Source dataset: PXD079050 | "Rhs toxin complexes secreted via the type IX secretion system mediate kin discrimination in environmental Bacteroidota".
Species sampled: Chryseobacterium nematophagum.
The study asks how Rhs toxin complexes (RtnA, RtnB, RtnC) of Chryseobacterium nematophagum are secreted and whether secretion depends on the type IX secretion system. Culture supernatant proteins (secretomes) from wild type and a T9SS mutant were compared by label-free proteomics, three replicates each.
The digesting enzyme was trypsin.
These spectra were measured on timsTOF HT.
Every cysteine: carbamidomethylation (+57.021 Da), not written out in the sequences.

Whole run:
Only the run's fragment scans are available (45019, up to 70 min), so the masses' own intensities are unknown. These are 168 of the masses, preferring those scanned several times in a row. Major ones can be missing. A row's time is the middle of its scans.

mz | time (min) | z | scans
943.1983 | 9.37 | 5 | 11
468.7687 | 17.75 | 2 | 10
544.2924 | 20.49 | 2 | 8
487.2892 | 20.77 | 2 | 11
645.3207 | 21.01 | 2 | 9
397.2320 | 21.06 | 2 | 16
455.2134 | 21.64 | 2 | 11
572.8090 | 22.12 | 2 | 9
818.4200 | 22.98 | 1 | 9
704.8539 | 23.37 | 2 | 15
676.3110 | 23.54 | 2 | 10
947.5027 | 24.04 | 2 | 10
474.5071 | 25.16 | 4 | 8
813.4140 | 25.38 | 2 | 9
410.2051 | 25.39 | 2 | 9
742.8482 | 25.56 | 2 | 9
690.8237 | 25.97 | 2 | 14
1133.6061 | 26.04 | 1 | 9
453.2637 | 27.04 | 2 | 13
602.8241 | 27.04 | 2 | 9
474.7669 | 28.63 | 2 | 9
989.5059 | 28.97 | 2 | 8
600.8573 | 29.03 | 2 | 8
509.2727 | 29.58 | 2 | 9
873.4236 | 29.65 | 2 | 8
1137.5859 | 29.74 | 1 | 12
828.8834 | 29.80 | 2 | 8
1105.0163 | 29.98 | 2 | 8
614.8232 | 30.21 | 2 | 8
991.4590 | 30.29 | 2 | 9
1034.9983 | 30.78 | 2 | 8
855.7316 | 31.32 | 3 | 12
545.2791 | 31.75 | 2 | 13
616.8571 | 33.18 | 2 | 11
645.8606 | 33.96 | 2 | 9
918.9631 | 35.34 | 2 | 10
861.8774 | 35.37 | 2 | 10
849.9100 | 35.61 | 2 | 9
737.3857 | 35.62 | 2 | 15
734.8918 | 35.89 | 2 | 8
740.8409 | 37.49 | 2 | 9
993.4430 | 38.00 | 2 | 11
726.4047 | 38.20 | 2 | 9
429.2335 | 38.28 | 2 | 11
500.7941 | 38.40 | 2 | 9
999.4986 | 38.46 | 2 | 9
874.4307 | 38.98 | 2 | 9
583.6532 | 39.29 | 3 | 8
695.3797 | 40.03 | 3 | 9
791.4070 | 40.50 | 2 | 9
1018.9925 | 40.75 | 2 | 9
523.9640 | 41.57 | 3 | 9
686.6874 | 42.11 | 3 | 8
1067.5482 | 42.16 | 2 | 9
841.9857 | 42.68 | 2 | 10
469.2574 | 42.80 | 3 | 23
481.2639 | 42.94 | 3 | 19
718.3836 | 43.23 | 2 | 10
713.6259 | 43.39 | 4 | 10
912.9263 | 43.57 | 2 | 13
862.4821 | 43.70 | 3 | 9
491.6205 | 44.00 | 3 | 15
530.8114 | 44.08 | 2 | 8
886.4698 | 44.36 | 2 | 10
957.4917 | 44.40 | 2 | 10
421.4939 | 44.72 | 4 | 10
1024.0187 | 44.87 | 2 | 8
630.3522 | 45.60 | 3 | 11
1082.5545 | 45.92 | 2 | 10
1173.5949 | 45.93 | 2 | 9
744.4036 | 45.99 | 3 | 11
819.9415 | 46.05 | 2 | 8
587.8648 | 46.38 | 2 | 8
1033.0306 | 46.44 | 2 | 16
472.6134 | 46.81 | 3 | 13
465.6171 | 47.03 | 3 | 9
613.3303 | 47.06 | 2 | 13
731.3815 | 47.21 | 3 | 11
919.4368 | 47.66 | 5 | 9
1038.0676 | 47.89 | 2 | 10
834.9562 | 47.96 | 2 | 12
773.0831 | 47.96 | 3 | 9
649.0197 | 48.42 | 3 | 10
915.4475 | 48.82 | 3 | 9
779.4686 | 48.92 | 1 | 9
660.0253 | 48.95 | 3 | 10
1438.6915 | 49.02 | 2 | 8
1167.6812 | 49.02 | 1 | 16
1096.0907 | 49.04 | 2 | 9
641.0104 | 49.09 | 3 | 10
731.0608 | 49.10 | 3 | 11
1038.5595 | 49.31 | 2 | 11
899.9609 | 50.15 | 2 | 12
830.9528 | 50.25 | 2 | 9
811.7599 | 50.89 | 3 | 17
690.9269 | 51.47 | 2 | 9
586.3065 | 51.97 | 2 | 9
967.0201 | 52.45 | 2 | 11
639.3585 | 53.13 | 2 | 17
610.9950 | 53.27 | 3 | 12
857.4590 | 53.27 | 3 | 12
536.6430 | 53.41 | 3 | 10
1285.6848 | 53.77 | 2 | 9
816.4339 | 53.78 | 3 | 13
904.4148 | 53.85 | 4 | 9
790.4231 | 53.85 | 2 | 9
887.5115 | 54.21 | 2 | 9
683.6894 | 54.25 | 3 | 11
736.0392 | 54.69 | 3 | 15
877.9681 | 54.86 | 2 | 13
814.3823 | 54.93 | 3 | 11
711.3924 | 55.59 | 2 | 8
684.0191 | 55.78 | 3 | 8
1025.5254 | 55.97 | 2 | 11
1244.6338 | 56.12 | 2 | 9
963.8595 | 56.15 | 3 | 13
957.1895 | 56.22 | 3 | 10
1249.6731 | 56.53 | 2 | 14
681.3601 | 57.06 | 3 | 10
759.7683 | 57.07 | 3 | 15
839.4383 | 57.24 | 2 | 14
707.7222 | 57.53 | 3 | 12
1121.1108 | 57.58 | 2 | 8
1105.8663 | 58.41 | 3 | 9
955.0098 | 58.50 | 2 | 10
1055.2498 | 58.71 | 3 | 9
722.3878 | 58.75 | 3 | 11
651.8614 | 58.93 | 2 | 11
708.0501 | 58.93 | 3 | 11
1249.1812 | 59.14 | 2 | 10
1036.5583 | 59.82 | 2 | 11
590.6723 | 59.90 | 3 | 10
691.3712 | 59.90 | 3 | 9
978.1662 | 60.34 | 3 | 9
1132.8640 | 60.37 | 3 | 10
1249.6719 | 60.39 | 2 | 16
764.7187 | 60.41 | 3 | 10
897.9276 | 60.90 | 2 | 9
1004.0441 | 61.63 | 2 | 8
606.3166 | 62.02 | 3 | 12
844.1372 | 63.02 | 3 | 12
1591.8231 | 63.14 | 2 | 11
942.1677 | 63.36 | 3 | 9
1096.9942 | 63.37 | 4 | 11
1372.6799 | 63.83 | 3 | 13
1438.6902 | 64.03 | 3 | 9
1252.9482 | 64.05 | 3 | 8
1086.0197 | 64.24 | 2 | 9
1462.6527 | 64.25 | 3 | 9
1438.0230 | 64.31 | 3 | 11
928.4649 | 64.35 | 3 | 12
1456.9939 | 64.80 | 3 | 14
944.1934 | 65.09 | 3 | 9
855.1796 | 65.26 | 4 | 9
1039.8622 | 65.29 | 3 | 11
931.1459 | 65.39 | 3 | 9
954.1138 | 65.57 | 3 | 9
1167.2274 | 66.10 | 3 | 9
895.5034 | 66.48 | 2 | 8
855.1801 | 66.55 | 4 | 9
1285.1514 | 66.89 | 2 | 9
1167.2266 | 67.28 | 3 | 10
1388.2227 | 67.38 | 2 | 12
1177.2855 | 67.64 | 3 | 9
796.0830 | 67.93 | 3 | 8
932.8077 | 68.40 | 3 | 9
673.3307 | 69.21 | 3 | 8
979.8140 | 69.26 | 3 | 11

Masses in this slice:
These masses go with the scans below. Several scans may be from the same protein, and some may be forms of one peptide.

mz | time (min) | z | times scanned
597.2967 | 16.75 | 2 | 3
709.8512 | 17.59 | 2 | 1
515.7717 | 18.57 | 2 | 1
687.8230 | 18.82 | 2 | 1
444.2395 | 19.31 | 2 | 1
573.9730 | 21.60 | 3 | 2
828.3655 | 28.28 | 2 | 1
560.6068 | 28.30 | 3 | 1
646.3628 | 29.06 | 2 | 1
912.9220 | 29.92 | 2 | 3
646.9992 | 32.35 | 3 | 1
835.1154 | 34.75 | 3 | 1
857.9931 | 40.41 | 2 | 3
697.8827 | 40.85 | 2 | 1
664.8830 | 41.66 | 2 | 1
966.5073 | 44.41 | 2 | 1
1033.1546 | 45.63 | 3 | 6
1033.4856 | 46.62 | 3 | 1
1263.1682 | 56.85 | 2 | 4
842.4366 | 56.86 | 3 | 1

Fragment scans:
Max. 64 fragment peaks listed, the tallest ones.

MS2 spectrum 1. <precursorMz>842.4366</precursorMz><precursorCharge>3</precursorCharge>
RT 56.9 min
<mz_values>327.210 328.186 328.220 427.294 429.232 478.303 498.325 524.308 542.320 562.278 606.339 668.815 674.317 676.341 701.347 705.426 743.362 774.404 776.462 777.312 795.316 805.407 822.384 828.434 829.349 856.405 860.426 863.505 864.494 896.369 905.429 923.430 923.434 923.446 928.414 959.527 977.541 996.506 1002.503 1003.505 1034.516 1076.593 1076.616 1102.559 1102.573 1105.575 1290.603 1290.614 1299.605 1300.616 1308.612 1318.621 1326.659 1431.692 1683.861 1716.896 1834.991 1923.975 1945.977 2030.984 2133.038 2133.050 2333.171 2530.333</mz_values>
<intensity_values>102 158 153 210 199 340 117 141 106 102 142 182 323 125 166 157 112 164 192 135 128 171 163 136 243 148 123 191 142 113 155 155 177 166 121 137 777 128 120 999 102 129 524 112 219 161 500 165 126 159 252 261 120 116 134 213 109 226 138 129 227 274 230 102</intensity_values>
Top hit: VDILTTETM[+15.9949]TNTLVNSAQVFAIK [probable, 90%]
Fragment matches: 328.186 -> b3, 328.220 -> internal ILT, 478.303 -> y4, 524.308 -> b5-H2O, 542.320 -> b5, 705.426 -> y6, 776.462 -> y7, 863.505 -> y8, 959.527 -> y9-H2O, 977.541 -> y9, 1034.516 -> y19-NH3^2+, 1076.616 -> y10, 1318.621 -> b12-H2O, 1431.692 -> b13-H2O, 2030.984 -> b19-NH3

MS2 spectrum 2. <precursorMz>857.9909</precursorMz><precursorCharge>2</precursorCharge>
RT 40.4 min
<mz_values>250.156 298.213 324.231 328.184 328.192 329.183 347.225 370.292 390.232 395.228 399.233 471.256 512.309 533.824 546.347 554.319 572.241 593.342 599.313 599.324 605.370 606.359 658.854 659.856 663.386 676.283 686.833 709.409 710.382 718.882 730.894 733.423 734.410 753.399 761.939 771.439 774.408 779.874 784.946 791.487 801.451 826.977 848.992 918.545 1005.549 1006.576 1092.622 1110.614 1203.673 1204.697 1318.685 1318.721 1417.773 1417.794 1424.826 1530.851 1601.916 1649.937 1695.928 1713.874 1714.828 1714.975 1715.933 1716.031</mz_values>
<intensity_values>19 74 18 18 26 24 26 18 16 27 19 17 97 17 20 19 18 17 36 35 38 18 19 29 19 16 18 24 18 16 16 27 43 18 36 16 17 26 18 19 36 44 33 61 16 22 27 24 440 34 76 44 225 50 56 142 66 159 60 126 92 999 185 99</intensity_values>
Top hit: LAIVDPTSGKQPLFTK [confident, 99%]
Fragment matches: 298.213 -> b3, 328.184 -> internal IVD, 395.228 -> y3, 471.256 -> internal PTSGK, 512.309 -> b5, 593.342 -> y11-H2O^2+, 599.313 -> internal PTSGKQ, 605.370 -> y5, 659.856 -> y12^2+, 733.423 -> y6, 734.410 -> b14^2+, 784.946 -> b15^2+, 801.451 -> y15^2+, 848.992 -> prec-H2O^2+, 918.545 -> y8, 1092.622 -> b11-H2O, 1110.614 -> b11, 1203.673 -> y11, 1318.685 -> y12, 1417.773 -> y13, 1530.851 -> y14, 1601.916 -> y15, 1714.975 -> prec

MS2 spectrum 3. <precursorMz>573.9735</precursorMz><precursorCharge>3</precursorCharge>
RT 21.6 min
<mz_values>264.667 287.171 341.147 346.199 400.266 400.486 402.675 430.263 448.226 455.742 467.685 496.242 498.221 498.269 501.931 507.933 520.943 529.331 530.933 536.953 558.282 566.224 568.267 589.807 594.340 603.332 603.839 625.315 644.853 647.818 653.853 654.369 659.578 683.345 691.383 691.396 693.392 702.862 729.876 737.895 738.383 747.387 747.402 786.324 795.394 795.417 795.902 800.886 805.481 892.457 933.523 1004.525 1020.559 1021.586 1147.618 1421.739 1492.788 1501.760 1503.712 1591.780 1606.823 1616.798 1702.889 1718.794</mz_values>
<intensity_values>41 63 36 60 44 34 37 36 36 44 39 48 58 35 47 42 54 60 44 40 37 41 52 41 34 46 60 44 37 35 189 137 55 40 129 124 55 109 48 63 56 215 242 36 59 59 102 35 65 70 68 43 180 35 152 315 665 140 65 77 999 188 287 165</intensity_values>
Top hit: INADTGKSELYQRPK [confident, 99%]
Fragment matches: 264.667 -> y4^2+, 287.171 -> internal TGK, 346.199 -> y5^2+, 400.266 -> y3, 498.221 -> b5-NH3, 594.340 -> y10-H2O^2+, 603.332 -> y10^2+, 603.839 -> y10^2+ M+1, 644.853 -> y11-H2O^2+, 653.853 -> y11^2+, 683.345 -> b7-NH3, 691.383 -> y5, 702.862 -> y12-NH3^2+, 729.876 -> b13-H2O^2+, 737.895 -> y13-H2O^2+, 738.383 -> y13-NH3^2+, 795.394 -> y14-NH3^2+, 795.902 -> y14-NH3^2+ M+1, 933.523 -> y7, 1020.559 -> y8, 1421.739 -> y12, 1492.788 -> y13, 1606.823 -> y14

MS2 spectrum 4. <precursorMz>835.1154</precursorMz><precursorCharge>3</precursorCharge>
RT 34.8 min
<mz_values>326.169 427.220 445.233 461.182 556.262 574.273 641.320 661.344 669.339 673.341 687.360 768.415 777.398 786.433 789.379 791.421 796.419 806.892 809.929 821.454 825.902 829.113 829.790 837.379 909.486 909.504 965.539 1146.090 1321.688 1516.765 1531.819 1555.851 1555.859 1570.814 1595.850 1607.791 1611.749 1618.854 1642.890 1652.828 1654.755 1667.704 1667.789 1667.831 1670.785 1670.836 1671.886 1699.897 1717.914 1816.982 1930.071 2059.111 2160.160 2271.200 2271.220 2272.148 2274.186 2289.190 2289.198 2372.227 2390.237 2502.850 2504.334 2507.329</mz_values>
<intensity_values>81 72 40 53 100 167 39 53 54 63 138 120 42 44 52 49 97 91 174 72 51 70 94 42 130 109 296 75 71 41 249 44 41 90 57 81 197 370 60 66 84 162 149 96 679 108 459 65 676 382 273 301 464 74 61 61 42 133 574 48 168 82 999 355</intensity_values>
Top hit: LTETELVVSPLKGGPADEQTYKK [confident, 99%]
Fragment matches: 326.169 -> b3-H2O, 427.220 -> b4-H2O, 445.233 -> b4, 556.262 -> b5-H2O, 574.273 -> b5, 661.344 -> y12^2+, 669.339 -> b6-H2O, 687.360 -> b6, 768.415 -> b7-H2O, 786.433 -> b7, 796.419 -> y6, 809.929 -> y15^2+, 829.113 -> prec-H2O^3+, 965.539 -> y18^2+, 1321.688 -> y12, 1531.819 -> y14, 1618.854 -> y15, 1699.897 -> y16-H2O, 1717.914 -> y16, 1816.982 -> y17, 1930.071 -> y18, 2059.111 -> y19, 2160.160 -> y20, 2271.200 -> y21-H2O, 2272.148 -> y21-NH3, 2289.198 -> y21, 2372.227 -> y22-H2O, 2390.237 -> y22

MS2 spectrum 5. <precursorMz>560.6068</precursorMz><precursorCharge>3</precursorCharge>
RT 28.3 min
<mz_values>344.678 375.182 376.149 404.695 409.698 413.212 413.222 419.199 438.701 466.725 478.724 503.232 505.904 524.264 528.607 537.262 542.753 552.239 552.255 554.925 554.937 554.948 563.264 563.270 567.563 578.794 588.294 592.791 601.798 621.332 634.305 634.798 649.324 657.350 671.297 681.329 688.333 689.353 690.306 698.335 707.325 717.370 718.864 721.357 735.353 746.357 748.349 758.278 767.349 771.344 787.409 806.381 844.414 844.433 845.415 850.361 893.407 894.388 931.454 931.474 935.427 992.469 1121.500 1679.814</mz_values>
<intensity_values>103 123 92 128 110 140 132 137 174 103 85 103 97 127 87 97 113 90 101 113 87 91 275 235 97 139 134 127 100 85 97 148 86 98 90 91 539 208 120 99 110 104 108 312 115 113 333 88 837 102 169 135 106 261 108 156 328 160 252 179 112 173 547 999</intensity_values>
Top hit: HRGPDWSGVFQHEK [confident, 99%]
Fragment matches: 344.678 -> y5^2+, 375.182 -> b6^2+, 413.212 -> y3, 554.925 -> prec-NH3^3+, 563.270 -> b5, 634.305 -> b11^2+, 688.333 -> y5, 767.349 -> b13^2+, 787.409 -> y6, 844.433 -> y7, 893.407 -> b8, 931.454 -> y8, 992.469 -> b9, 1679.814 -> prec

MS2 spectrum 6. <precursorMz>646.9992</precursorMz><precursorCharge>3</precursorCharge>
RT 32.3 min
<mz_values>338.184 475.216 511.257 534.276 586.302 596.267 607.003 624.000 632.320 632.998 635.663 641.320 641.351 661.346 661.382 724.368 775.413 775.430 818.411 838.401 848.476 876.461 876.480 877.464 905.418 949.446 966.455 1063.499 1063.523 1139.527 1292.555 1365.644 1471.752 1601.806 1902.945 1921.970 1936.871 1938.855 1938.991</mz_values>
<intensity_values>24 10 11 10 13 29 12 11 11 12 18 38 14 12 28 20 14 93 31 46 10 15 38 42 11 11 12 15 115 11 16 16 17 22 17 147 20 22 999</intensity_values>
Top hit: FRFPLNTPQNKEEYR [confident, 99%]
Fragment matches: 338.184 -> y2, 475.216 -> y7-NH3^2+, 596.267 -> y4, 641.320 -> prec-NH3^3+, 661.382 -> b5, 724.368 -> y5, 775.430 -> b6, 818.411 -> y13^2+, 838.401 -> y6, 848.476 -> a7, 876.480 -> b7, 949.446 -> y7-NH3, 966.455 -> y7, 1063.523 -> y8, 1601.806 -> b13, 1938.991 -> prec

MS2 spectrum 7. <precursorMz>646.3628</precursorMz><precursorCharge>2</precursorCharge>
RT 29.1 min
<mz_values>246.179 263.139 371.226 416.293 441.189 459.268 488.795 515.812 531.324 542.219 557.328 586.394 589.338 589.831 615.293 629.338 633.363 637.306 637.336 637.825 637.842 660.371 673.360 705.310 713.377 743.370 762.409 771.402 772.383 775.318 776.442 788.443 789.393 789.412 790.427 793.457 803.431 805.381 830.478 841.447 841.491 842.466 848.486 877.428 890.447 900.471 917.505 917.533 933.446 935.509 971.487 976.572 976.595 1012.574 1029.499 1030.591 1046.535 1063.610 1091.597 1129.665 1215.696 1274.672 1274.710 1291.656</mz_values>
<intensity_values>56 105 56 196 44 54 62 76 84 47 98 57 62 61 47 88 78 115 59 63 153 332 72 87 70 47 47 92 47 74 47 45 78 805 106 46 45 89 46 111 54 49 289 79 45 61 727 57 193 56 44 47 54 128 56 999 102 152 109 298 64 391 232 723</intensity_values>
Top hit: NNSKDFVQIVK [probable, 90%]
Fragment matches: 246.179 -> y2, 488.795 -> y8^2+, 542.219 -> b5-NH3, 586.394 -> y5, 589.338 -> y10^2+, 637.842 -> prec-NH3^2+, 805.381 -> b7, 830.478 -> y7-H2O, 848.486 -> y7, 933.446 -> b8, 976.572 -> y8, 1029.499 -> b9-NH3, 1046.535 -> b9, 1063.610 -> y9

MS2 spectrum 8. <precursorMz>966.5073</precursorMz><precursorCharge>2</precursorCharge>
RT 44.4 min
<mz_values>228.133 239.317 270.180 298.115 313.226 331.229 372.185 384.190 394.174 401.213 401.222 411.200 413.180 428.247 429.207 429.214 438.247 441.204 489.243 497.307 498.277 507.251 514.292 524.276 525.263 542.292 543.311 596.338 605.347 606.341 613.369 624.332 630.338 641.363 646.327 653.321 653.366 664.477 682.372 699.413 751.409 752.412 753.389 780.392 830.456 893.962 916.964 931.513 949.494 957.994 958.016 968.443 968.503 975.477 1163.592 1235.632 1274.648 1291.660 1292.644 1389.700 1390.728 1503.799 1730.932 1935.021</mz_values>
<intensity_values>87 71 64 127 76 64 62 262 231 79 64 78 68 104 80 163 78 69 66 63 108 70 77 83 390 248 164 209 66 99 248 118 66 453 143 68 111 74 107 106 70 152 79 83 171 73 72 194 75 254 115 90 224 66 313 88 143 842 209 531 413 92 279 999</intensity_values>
Top hit: SNGGLLVGATMTMRPDLAK [confident, 99%]
Fragment matches: 228.133 -> internal GGL, 270.180 -> internal LVG, 298.115 -> b4-H2O, 313.226 -> y3-H2O, 331.229 -> y3, 401.213 -> a5, 411.200 -> b5-H2O, 428.247 -> y4-H2O, 429.207 -> b5, 524.276 -> b6-H2O, 525.263 -> b6-NH3, 542.292 -> b6, 543.311 -> y5, 613.369 -> a7, 624.332 -> b7-NH3, 641.363 -> b7, 646.327 -> y12^2+, 699.413 -> y6, 751.409 -> b9-H2O, 752.412 -> y14^2+, 830.456 -> y7, 931.513 -> y8, 957.994 -> prec-NH3^2+, 1163.592 -> y10, 1274.648 -> y12-NH3, 1291.660 -> y12, 1389.700 -> b14, 1390.728 -> y13, 1503.799 -> y14, 1730.932 -> y17

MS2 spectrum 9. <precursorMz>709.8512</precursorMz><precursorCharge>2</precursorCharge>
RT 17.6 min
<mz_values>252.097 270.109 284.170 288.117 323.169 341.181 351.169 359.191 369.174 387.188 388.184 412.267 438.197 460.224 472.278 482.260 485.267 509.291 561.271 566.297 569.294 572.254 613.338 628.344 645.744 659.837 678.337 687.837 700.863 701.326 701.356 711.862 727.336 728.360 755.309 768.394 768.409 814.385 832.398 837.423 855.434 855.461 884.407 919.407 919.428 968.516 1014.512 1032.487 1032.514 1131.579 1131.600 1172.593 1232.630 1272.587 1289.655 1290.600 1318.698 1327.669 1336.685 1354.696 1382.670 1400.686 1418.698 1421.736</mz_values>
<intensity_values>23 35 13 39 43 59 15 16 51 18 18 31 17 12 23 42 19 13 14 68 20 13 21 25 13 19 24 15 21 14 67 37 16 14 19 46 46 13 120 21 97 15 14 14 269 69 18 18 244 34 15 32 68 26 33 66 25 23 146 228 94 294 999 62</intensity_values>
Top hit: EGTVLSGM[+15.9949]TDKHK [confident, 99%]
Fragment matches: 270.109 -> b3-H2O, 284.170 -> y2, 288.117 -> b3, 359.191 -> a4, 369.174 -> b4-H2O, 387.188 -> b4, 412.267 -> y3, 460.224 -> y8^2+, 482.260 -> b5-H2O, 509.291 -> y4-H2O, 566.297 -> y10^2+, 569.294 -> b6-H2O, 628.344 -> y5, 768.394 -> y7-CH4SO, 814.385 -> y7-H2O, 832.398 -> y7, 855.434 -> y8-CH4SO, 919.428 -> y8, 968.516 -> y9-CH4SO, 1014.512 -> y9-H2O, 1032.514 -> y9, 1131.579 -> y10, 1232.630 -> y11, 1272.587 -> b12, 1289.655 -> y12, 1418.698 -> prec

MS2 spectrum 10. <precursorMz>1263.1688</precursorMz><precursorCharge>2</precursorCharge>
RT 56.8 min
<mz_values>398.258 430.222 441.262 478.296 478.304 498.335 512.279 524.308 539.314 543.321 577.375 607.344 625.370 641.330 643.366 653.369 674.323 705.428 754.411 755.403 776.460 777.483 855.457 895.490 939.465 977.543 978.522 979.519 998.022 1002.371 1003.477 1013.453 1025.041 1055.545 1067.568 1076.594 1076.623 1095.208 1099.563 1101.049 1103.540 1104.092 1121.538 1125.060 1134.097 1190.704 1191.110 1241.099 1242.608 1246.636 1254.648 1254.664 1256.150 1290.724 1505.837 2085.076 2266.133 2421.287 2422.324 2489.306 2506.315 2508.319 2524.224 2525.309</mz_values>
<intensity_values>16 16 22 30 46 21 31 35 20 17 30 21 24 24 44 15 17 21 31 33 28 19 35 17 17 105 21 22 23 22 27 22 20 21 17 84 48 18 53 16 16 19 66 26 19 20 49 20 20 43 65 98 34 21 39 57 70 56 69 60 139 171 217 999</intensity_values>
Same neutral mass as scan 1, at another charge and at about the same time. Recurring here: that scan's y4, y6, y7, y9 and y10.
Top hit: VDILTTETM[+15.9949]TNTLVNSAQVFAIK [confident, 99%]
Fragment matches: 478.304 -> y4, 524.308 -> b5-H2O, 577.375 -> y5, 643.366 -> b6, 705.428 -> y6, 754.411 -> b7-H2O, 776.460 -> y7, 855.457 -> b8-H2O, 977.543 -> y9, 1067.568 -> y20-CH4SO^2+, 1076.623 -> y10, 1099.563 -> y20^2+, 1103.540 -> b10-H2O, 1121.538 -> b10, 1254.648 -> prec-NH3^2+, 1290.724 -> y12, 1505.837 -> y14, 2085.076 -> y19, 2266.133 -> b21, 2525.309 -> prec

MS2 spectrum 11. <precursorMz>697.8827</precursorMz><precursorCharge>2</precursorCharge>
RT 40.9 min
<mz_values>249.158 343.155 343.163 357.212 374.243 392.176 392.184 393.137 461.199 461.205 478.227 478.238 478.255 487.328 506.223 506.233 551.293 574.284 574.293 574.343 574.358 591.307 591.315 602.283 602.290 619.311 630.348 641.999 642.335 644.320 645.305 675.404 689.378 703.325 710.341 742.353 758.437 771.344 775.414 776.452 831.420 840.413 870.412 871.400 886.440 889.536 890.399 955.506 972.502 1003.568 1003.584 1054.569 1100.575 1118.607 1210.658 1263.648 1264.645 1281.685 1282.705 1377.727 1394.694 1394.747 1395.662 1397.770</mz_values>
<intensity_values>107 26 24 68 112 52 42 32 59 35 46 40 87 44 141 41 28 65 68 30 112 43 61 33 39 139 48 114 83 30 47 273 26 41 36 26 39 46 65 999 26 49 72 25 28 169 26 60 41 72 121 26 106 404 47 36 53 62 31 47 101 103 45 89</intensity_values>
Top hit: LYDNITTSINIK [confident, 99%]
Fragment matches: 249.158 -> a2, 343.163 -> internal DNI, 357.212 -> y3-NH3, 374.243 -> y3, 392.184 -> b3, 487.328 -> y4, 506.223 -> b4, 551.293 -> y10-NH3^2+, 574.358 -> y5, 591.315 -> a5, 602.283 -> b5-NH3, 619.311 -> b5, 675.404 -> y6, 689.378 -> prec-NH3^2+, 703.325 -> b6-NH3, 758.437 -> y7-H2O, 776.452 -> y7, 889.536 -> y8, 1003.584 -> y9, 1118.607 -> y10, 1263.648 -> y11-H2O, 1264.645 -> y11-NH3, 1281.685 -> y11

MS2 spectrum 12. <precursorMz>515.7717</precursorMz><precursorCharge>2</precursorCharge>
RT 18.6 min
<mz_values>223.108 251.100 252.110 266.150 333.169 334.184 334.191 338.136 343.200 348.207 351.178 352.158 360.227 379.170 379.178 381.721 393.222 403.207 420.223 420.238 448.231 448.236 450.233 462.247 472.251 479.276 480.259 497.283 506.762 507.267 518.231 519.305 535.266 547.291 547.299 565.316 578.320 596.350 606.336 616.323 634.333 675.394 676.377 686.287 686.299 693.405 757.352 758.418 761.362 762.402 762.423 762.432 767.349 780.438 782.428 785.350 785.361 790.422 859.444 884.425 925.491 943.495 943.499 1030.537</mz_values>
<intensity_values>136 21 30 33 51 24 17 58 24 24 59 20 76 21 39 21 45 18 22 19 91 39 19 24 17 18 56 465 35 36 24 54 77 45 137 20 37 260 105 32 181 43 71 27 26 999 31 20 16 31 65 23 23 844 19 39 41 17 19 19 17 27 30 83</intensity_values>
Top hit: SYSPVHNVK [confident, 99%]
Fragment matches: 223.108 -> a2, 251.100 -> b2, 252.110 -> internal HN, 338.136 -> b3, 343.200 -> y3-NH3, 351.178 -> internal VHN, 360.227 -> y3, 381.721 -> y7-H2O^2+, 448.231 -> internal PVHN, 472.251 -> y8^2+, 479.276 -> y4-H2O, 480.259 -> y4-NH3, 497.283 -> y4, 506.762 -> prec-H2O^2+, 507.267 -> prec-H2O^2+ M+1, 547.299 -> internal PVHNV, 596.350 -> y5, 676.377 -> y6-NH3, 693.405 -> y6, 762.423 -> y7-H2O, 767.349 -> b7-H2O, 780.438 -> y7, 785.361 -> b7, 884.425 -> b8, 925.491 -> y8-H2O, 943.499 -> y8, 1030.537 -> prec

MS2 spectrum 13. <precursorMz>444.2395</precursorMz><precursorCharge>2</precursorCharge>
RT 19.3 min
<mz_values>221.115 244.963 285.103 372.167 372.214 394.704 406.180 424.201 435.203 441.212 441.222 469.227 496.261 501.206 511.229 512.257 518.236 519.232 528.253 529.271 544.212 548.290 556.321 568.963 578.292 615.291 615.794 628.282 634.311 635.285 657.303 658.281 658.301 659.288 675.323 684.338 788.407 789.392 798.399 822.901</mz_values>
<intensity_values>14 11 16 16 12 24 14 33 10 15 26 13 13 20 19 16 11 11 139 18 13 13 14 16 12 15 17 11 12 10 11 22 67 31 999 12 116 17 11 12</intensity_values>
Top hit: VIFSHER [confident, 98%]
Fragment matches: 372.167 -> internal FSH, 394.704 -> y6^2+, 441.222 -> y3, 511.229 -> y4-NH3, 528.253 -> y4, 658.301 -> y5-NH3, 675.323 -> y5, 788.407 -> y6

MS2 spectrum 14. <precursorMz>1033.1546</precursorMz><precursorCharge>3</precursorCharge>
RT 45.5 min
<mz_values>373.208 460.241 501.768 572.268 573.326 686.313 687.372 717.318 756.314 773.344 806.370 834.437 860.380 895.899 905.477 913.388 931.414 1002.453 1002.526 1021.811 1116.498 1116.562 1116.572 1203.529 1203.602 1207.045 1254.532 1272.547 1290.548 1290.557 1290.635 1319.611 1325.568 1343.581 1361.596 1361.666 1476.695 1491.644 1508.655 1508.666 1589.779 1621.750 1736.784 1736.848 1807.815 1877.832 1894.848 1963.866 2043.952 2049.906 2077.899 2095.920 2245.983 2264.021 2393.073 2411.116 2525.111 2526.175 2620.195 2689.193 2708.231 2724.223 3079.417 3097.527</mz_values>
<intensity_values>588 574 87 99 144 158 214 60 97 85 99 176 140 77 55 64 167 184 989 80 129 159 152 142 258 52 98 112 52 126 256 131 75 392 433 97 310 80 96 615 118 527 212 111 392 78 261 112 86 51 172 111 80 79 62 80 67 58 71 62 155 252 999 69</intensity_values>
Top hit: IADSNANSSAANSSAFIDASSNPAFNLSPEK [confident, 99%]
Fragment matches: 373.208 -> y3, 460.241 -> y4, 501.768 -> y9^2+, 572.268 -> b6, 573.326 -> y5, 686.313 -> b7, 687.372 -> y6, 756.314 -> b8-NH3, 773.344 -> b8, 834.437 -> y7, 860.380 -> b9, 905.477 -> y8, 931.414 -> b10, 1002.453 -> b11, 1002.526 -> y9, 1116.498 -> b12, 1116.572 -> y10, 1203.529 -> b13, 1203.602 -> y11, 1272.547 -> b14-H2O, 1290.557 -> b14, 1290.635 -> y12, 1343.581 -> b15-H2O, 1361.596 -> b15, 1361.666 -> y13, 1476.695 -> y14, 1491.644 -> b16-NH3, 1508.666 -> b16, 1589.779 -> y15, 1621.750 -> b17, 1736.784 -> b18, 1736.848 -> y16, 1807.815 -> b19, 1877.832 -> b20-NH3, 1894.848 -> b20, 1963.866 -> b21-H2O, 2077.899 -> b22-H2O, 2095.920 -> b22, 2245.983 -> b24-H2O, 2264.021 -> b24, 2393.073 -> b25-H2O, 2525.111 -> b26, 2526.175 -> y25, 2620.195 -> b27-H2O, 2708.231 -> b28-NH3

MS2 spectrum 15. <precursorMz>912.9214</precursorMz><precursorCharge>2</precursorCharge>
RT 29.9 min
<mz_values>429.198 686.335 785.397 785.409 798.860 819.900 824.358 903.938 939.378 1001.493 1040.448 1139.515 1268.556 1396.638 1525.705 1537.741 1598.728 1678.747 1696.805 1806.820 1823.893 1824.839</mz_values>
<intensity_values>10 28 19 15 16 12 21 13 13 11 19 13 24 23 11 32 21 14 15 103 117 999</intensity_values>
Top hit: EVAEKEVTDEMMTNAK [probable, 90%]
Fragment matches: 429.198 -> b4, 686.335 -> b6, 785.409 -> b7, 798.860 -> y14^2+, 824.358 -> y7, 903.938 -> prec-H2O^2+, 939.378 -> y8, 1001.493 -> b9, 1040.448 -> y9, 1139.515 -> y10, 1268.556 -> y11, 1396.638 -> y12, 1525.705 -> y13, 1678.747 -> b15, 1824.839 -> prec

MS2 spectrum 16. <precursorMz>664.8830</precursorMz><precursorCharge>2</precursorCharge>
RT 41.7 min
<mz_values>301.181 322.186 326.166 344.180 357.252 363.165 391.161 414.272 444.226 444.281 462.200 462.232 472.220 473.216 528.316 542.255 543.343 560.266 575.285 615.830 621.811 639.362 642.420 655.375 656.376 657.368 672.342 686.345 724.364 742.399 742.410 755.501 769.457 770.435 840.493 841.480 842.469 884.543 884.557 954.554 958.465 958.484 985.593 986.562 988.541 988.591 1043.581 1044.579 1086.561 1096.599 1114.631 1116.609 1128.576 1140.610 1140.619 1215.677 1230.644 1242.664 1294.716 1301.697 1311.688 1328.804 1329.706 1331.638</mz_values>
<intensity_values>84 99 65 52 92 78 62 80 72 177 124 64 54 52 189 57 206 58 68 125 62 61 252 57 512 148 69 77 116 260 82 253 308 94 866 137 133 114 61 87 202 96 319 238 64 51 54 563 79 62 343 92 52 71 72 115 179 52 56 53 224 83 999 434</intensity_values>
Relative to scan 4, this peptide measures about 1174.57 Da lighter. Shifted by that mass: scan 4's y14 to 357.252 (y3 here), y15 to 444.281 (y4 here), y16 to 543.343 (y5 here), y17 to 642.420 (y6 here), y18 to 755.501 (y7 here).
Top hit: LTETELVVSPLK [confident, 99%]
Fragment matches: 326.166 -> b3-H2O, 344.180 -> b3, 357.252 -> y3, 444.281 -> y4, 543.343 -> y5, 642.420 -> y6, 656.376 -> prec-NH3^2+, 755.501 -> y7, 884.543 -> y8, 985.593 -> y9, 1114.631 -> y10, 1215.677 -> y11

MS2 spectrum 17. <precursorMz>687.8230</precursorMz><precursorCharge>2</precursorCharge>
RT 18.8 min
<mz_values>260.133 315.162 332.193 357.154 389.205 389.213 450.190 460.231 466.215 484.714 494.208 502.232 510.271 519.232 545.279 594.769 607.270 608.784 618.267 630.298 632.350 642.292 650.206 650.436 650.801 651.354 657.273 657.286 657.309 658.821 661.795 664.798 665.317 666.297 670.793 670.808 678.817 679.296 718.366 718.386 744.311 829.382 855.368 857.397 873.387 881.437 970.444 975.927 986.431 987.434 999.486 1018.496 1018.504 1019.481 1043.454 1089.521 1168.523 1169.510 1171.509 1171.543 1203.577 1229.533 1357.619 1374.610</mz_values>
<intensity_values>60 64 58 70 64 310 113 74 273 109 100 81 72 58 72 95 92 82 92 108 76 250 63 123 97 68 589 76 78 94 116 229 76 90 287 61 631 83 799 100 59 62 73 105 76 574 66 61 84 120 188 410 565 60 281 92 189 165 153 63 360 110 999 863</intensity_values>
Top hit: GNNAHYSLEGQGK [confident, 99%]
Fragment matches: 315.162 -> y3-NH3, 332.193 -> y3, 357.154 -> b4, 389.213 -> y4, 466.215 -> a5, 484.714 -> b9-H2O^2+, 494.208 -> b5, 545.279 -> y10^2+, 650.801 -> y12-NH3^2+, 657.273 -> b6, 678.817 -> prec-H2O^2+, 718.366 -> y7, 744.311 -> b7, 857.397 -> b8, 881.437 -> y8, 986.431 -> b9, 1018.496 -> y9, 1043.454 -> b10, 1089.521 -> y10, 1171.509 -> b11, 1203.577 -> y11

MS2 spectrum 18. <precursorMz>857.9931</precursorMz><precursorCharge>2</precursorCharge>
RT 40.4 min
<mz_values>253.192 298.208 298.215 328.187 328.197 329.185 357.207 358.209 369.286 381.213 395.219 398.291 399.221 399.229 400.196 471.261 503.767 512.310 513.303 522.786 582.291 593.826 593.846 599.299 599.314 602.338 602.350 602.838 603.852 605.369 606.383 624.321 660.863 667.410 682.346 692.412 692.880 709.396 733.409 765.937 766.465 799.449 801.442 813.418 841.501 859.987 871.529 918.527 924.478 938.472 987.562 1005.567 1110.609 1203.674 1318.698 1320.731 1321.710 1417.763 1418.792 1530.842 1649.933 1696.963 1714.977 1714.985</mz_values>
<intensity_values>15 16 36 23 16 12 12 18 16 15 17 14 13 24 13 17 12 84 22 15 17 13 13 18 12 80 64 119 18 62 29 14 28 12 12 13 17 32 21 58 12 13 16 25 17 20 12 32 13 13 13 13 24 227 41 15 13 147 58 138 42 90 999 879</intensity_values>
The same precursor as scan 2 and at about the same time. Recurring here: that scan's b11, y5, y8, y11, y12, y13, y14 and y15^2+.
Top hit: LAIVDPTSGKQPLFTK [confident, 99%]
Fragment matches: 298.215 -> b3, 328.187 -> internal IVD, 358.209 -> internal PLF, 399.221 -> internal AIVD, 512.310 -> b5, 593.826 -> y11-NH3^2+, 599.314 -> internal PTSGKQ, 602.338 -> y11^2+, 602.838 -> y11^2+ M+1, 605.369 -> y5, 709.396 -> y13^2+, 765.937 -> y14^2+, 801.442 -> y15^2+, 918.527 -> y8, 987.562 -> y9-H2O, 1005.567 -> y9, 1110.609 -> b11, 1203.674 -> y11, 1318.698 -> y12, 1320.731 -> b13, 1417.763 -> y13, 1530.842 -> y14, 1714.977 -> prec

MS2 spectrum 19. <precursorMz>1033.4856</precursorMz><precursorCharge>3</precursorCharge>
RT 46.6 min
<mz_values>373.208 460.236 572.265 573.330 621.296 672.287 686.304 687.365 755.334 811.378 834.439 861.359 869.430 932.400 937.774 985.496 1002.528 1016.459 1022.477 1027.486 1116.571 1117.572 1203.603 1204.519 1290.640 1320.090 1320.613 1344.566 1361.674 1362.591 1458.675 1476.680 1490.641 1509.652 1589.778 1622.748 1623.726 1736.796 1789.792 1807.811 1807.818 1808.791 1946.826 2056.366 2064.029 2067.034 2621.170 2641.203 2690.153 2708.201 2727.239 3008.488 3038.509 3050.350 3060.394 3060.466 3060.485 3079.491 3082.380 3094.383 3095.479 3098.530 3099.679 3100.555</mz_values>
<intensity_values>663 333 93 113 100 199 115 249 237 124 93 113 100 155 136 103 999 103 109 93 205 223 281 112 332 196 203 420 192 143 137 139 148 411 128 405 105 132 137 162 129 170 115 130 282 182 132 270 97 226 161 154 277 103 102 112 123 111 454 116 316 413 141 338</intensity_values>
Against scan 14, the neutral mass is about 0.99 Da heavier. Shared peaks include scan 14's y7, y9, y10, y11, y12, y13, y14 and y15. Shifted by that mass: that scan's b9 to 861.359, b10 to 932.400, b13 to 1204.519, b15 to 1362.591, b16 to 1509.652.
Top hit: IADSNAN[+0.9840]SSAANSSAFIDASSNPAFNLSPEK [likely, 70%]
Fragment matches: 373.208 -> y3, 460.236 -> y4, 572.265 -> b6, 573.330 -> y5, 687.365 -> y6, 834.439 -> y7, 861.359 -> b9, 932.400 -> b10, 985.496 -> y9-NH3, 1002.528 -> y9, 1027.486 -> prec-H2O^3+, 1116.571 -> y10, 1117.572 -> y10 M+1, 1203.603 -> y11, 1204.519 -> b13, 1290.640 -> y12, 1344.566 -> b15-H2O, 1361.674 -> y13, 1362.591 -> b15, 1458.675 -> y14-H2O, 1476.680 -> y14, 1509.652 -> b16, 1589.778 -> y15, 1622.748 -> b17, 1808.791 -> b19, 2621.170 -> b27-H2O, 2708.201 -> b28-H2O

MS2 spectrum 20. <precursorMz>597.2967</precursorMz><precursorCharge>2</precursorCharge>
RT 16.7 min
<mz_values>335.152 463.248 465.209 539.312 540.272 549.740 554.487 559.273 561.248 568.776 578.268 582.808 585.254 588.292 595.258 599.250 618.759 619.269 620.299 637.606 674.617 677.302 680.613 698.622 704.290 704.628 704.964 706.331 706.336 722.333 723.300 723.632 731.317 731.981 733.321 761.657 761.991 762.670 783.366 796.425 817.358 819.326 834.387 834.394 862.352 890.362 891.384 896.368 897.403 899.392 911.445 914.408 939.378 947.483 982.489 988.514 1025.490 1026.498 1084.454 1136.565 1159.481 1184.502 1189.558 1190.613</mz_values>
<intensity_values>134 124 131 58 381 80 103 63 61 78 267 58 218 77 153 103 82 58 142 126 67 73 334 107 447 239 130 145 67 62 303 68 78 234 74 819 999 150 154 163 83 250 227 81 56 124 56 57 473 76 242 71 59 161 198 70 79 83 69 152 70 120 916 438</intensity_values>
Top hit: GGPADEQTYKK [probable, 90%]
Fragment matches: 539.312 -> y4, 540.272 -> y9^2+, 568.776 -> y10^2+, 588.292 -> prec-H2O^2+, 796.425 -> y6, 911.445 -> y7, 982.489 -> y8, 1136.565 -> y10

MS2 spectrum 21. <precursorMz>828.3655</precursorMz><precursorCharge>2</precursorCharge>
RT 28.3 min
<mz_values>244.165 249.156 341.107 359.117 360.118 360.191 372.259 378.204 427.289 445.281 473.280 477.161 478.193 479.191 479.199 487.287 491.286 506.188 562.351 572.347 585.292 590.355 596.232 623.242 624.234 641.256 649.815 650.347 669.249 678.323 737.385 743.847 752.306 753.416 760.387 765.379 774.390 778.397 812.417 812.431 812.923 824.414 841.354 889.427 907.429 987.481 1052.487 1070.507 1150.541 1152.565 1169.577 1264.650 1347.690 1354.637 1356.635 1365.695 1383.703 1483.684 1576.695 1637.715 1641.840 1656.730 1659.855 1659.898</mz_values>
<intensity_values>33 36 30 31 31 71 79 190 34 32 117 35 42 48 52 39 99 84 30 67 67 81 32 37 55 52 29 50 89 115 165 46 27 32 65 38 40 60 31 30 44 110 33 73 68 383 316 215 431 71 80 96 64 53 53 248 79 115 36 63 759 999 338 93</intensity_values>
Top hit: GDEGFYYSSYDKPK [confident, 99%]
Fragment matches: 244.165 -> y2, 341.107 -> b4-H2O, 359.117 -> b4, 372.259 -> y3, 478.193 -> a5, 487.287 -> y4, 506.188 -> b5, 641.256 -> a6, 650.347 -> y5, 669.249 -> b6, 737.385 -> y6, 824.414 -> y7, 987.481 -> y8, 1150.541 -> y9, 1354.637 -> y11, 1483.684 -> y12

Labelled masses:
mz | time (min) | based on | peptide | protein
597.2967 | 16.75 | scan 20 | GGPADEQTYKK | Lipocalin-like domain-containing protein (A0A3M7L8D5)
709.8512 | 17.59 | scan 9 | EGTVLSGM[+15.9949]TDKHK | prolyl oligopeptidase (A0A3M7LGG9)
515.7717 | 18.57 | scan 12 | SYSPVHNVK | prolyl oligopeptidase (A0A3M7LGG9)
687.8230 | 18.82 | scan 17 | GNNAHYSLEGQGK | Lipoprotein (A0A3M7LA18)
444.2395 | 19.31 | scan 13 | VIFSHER | asparagine synthase (glutamine-hydrolyzing) (A0A3M7L844)
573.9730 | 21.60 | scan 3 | INADTGKSELYQRPK | prolyl oligopeptidase (A0A3M7LGG9)
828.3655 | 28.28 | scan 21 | GDEGFYYSSYDKPK | prolyl oligopeptidase (A0A3M7LGG9)
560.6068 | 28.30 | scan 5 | HRGPDWSGVFQHEK | asparagine synthase (glutamine-hydrolyzing) (A0A3M7L844)
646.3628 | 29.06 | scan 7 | NNSKDFVQIVK | prolyl oligopeptidase (A0A3M7LGG9)
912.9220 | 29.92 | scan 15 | EVAEKEVTDEMMTNAK | asparagine synthase (glutamine-hydrolyzing) (A0A3M7L844)
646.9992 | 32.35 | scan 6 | FRFPLNTPQNKEEYR | asparagine synthase (glutamine-hydrolyzing) (A0A3M7L844)
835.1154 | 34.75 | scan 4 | LTETELVVSPLKGGPADEQTYKK | Lipocalin-like domain-containing protein (A0A3M7L8D5)
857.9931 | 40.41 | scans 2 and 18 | LAIVDPTSGKQPLFTK | asparagine synthase (glutamine-hydrolyzing) (A0A3M7L844)
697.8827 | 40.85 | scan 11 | LYDNITTSINIK | Lipoprotein (A0A3M7LA18)
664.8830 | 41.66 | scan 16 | LTETELVVSPLK | Lipocalin-like domain-containing protein (A0A3M7L8D5)
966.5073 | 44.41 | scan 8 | SNGGLLVGATMTMRPDLAK | prolyl oligopeptidase (A0A3M7LGG9)
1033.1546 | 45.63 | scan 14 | IADSNANSSAANSSAFIDASSNPAFNLSPEK | Uncharacterized protein (A0A3M7LAU8)
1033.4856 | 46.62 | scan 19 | IADSNAN[+0.9840]SSAANSSAFIDASSNPAFNLSPEK (uncertain) | Uncharacterized protein (A0A3M7LAU8), if the peptide is right
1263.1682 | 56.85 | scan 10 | VDILTTETM[+15.9949]TNTLVNSAQVFAIK | Uncharacterized protein (A0A3M7LAU8)
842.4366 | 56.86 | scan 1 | VDILTTETM[+15.9949]TNTLVNSAQVFAIK | Uncharacterized protein (A0A3M7LAU8)

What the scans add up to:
- Scans 1, 10 and 14: 2 peptides of Uncharacterized protein (D1632_06710, A0A3M7LAU8). These scans cover residues 30-60 and 148-170 of its 247 residues. Scan 19 may belong here too.
- Scans 2, 5, 6, 13, 15 and 18: 5 peptides of asparagine synthase (glutamine-hydrolyzing) (D1632_15275, A0A3M7L844). These scans cover residues 30-66 and 469-499 of its 555 residues.
- Scans 3, 7, 8, 9, 12 and 21: 6 peptides of prolyl oligopeptidase (D1632_01215, A0A3M7LGG9). These scans cover residues 197-223, 281-291, 414-428, 554-572 and 614-622 of its 701 residues.
- Scans 4, 16 and 20: 3 peptides of Lipocalin-like domain-containing protein (D1632_15895, A0A3M7L8D5). These scans cover residues 118-140 of its 142 residues.
- Scans 11 and 17: 2 peptides of Lipoprotein (D1632_14980, A0A3M7LA18). These scans cover residues 47-59 and 94-105 of its 145 residues.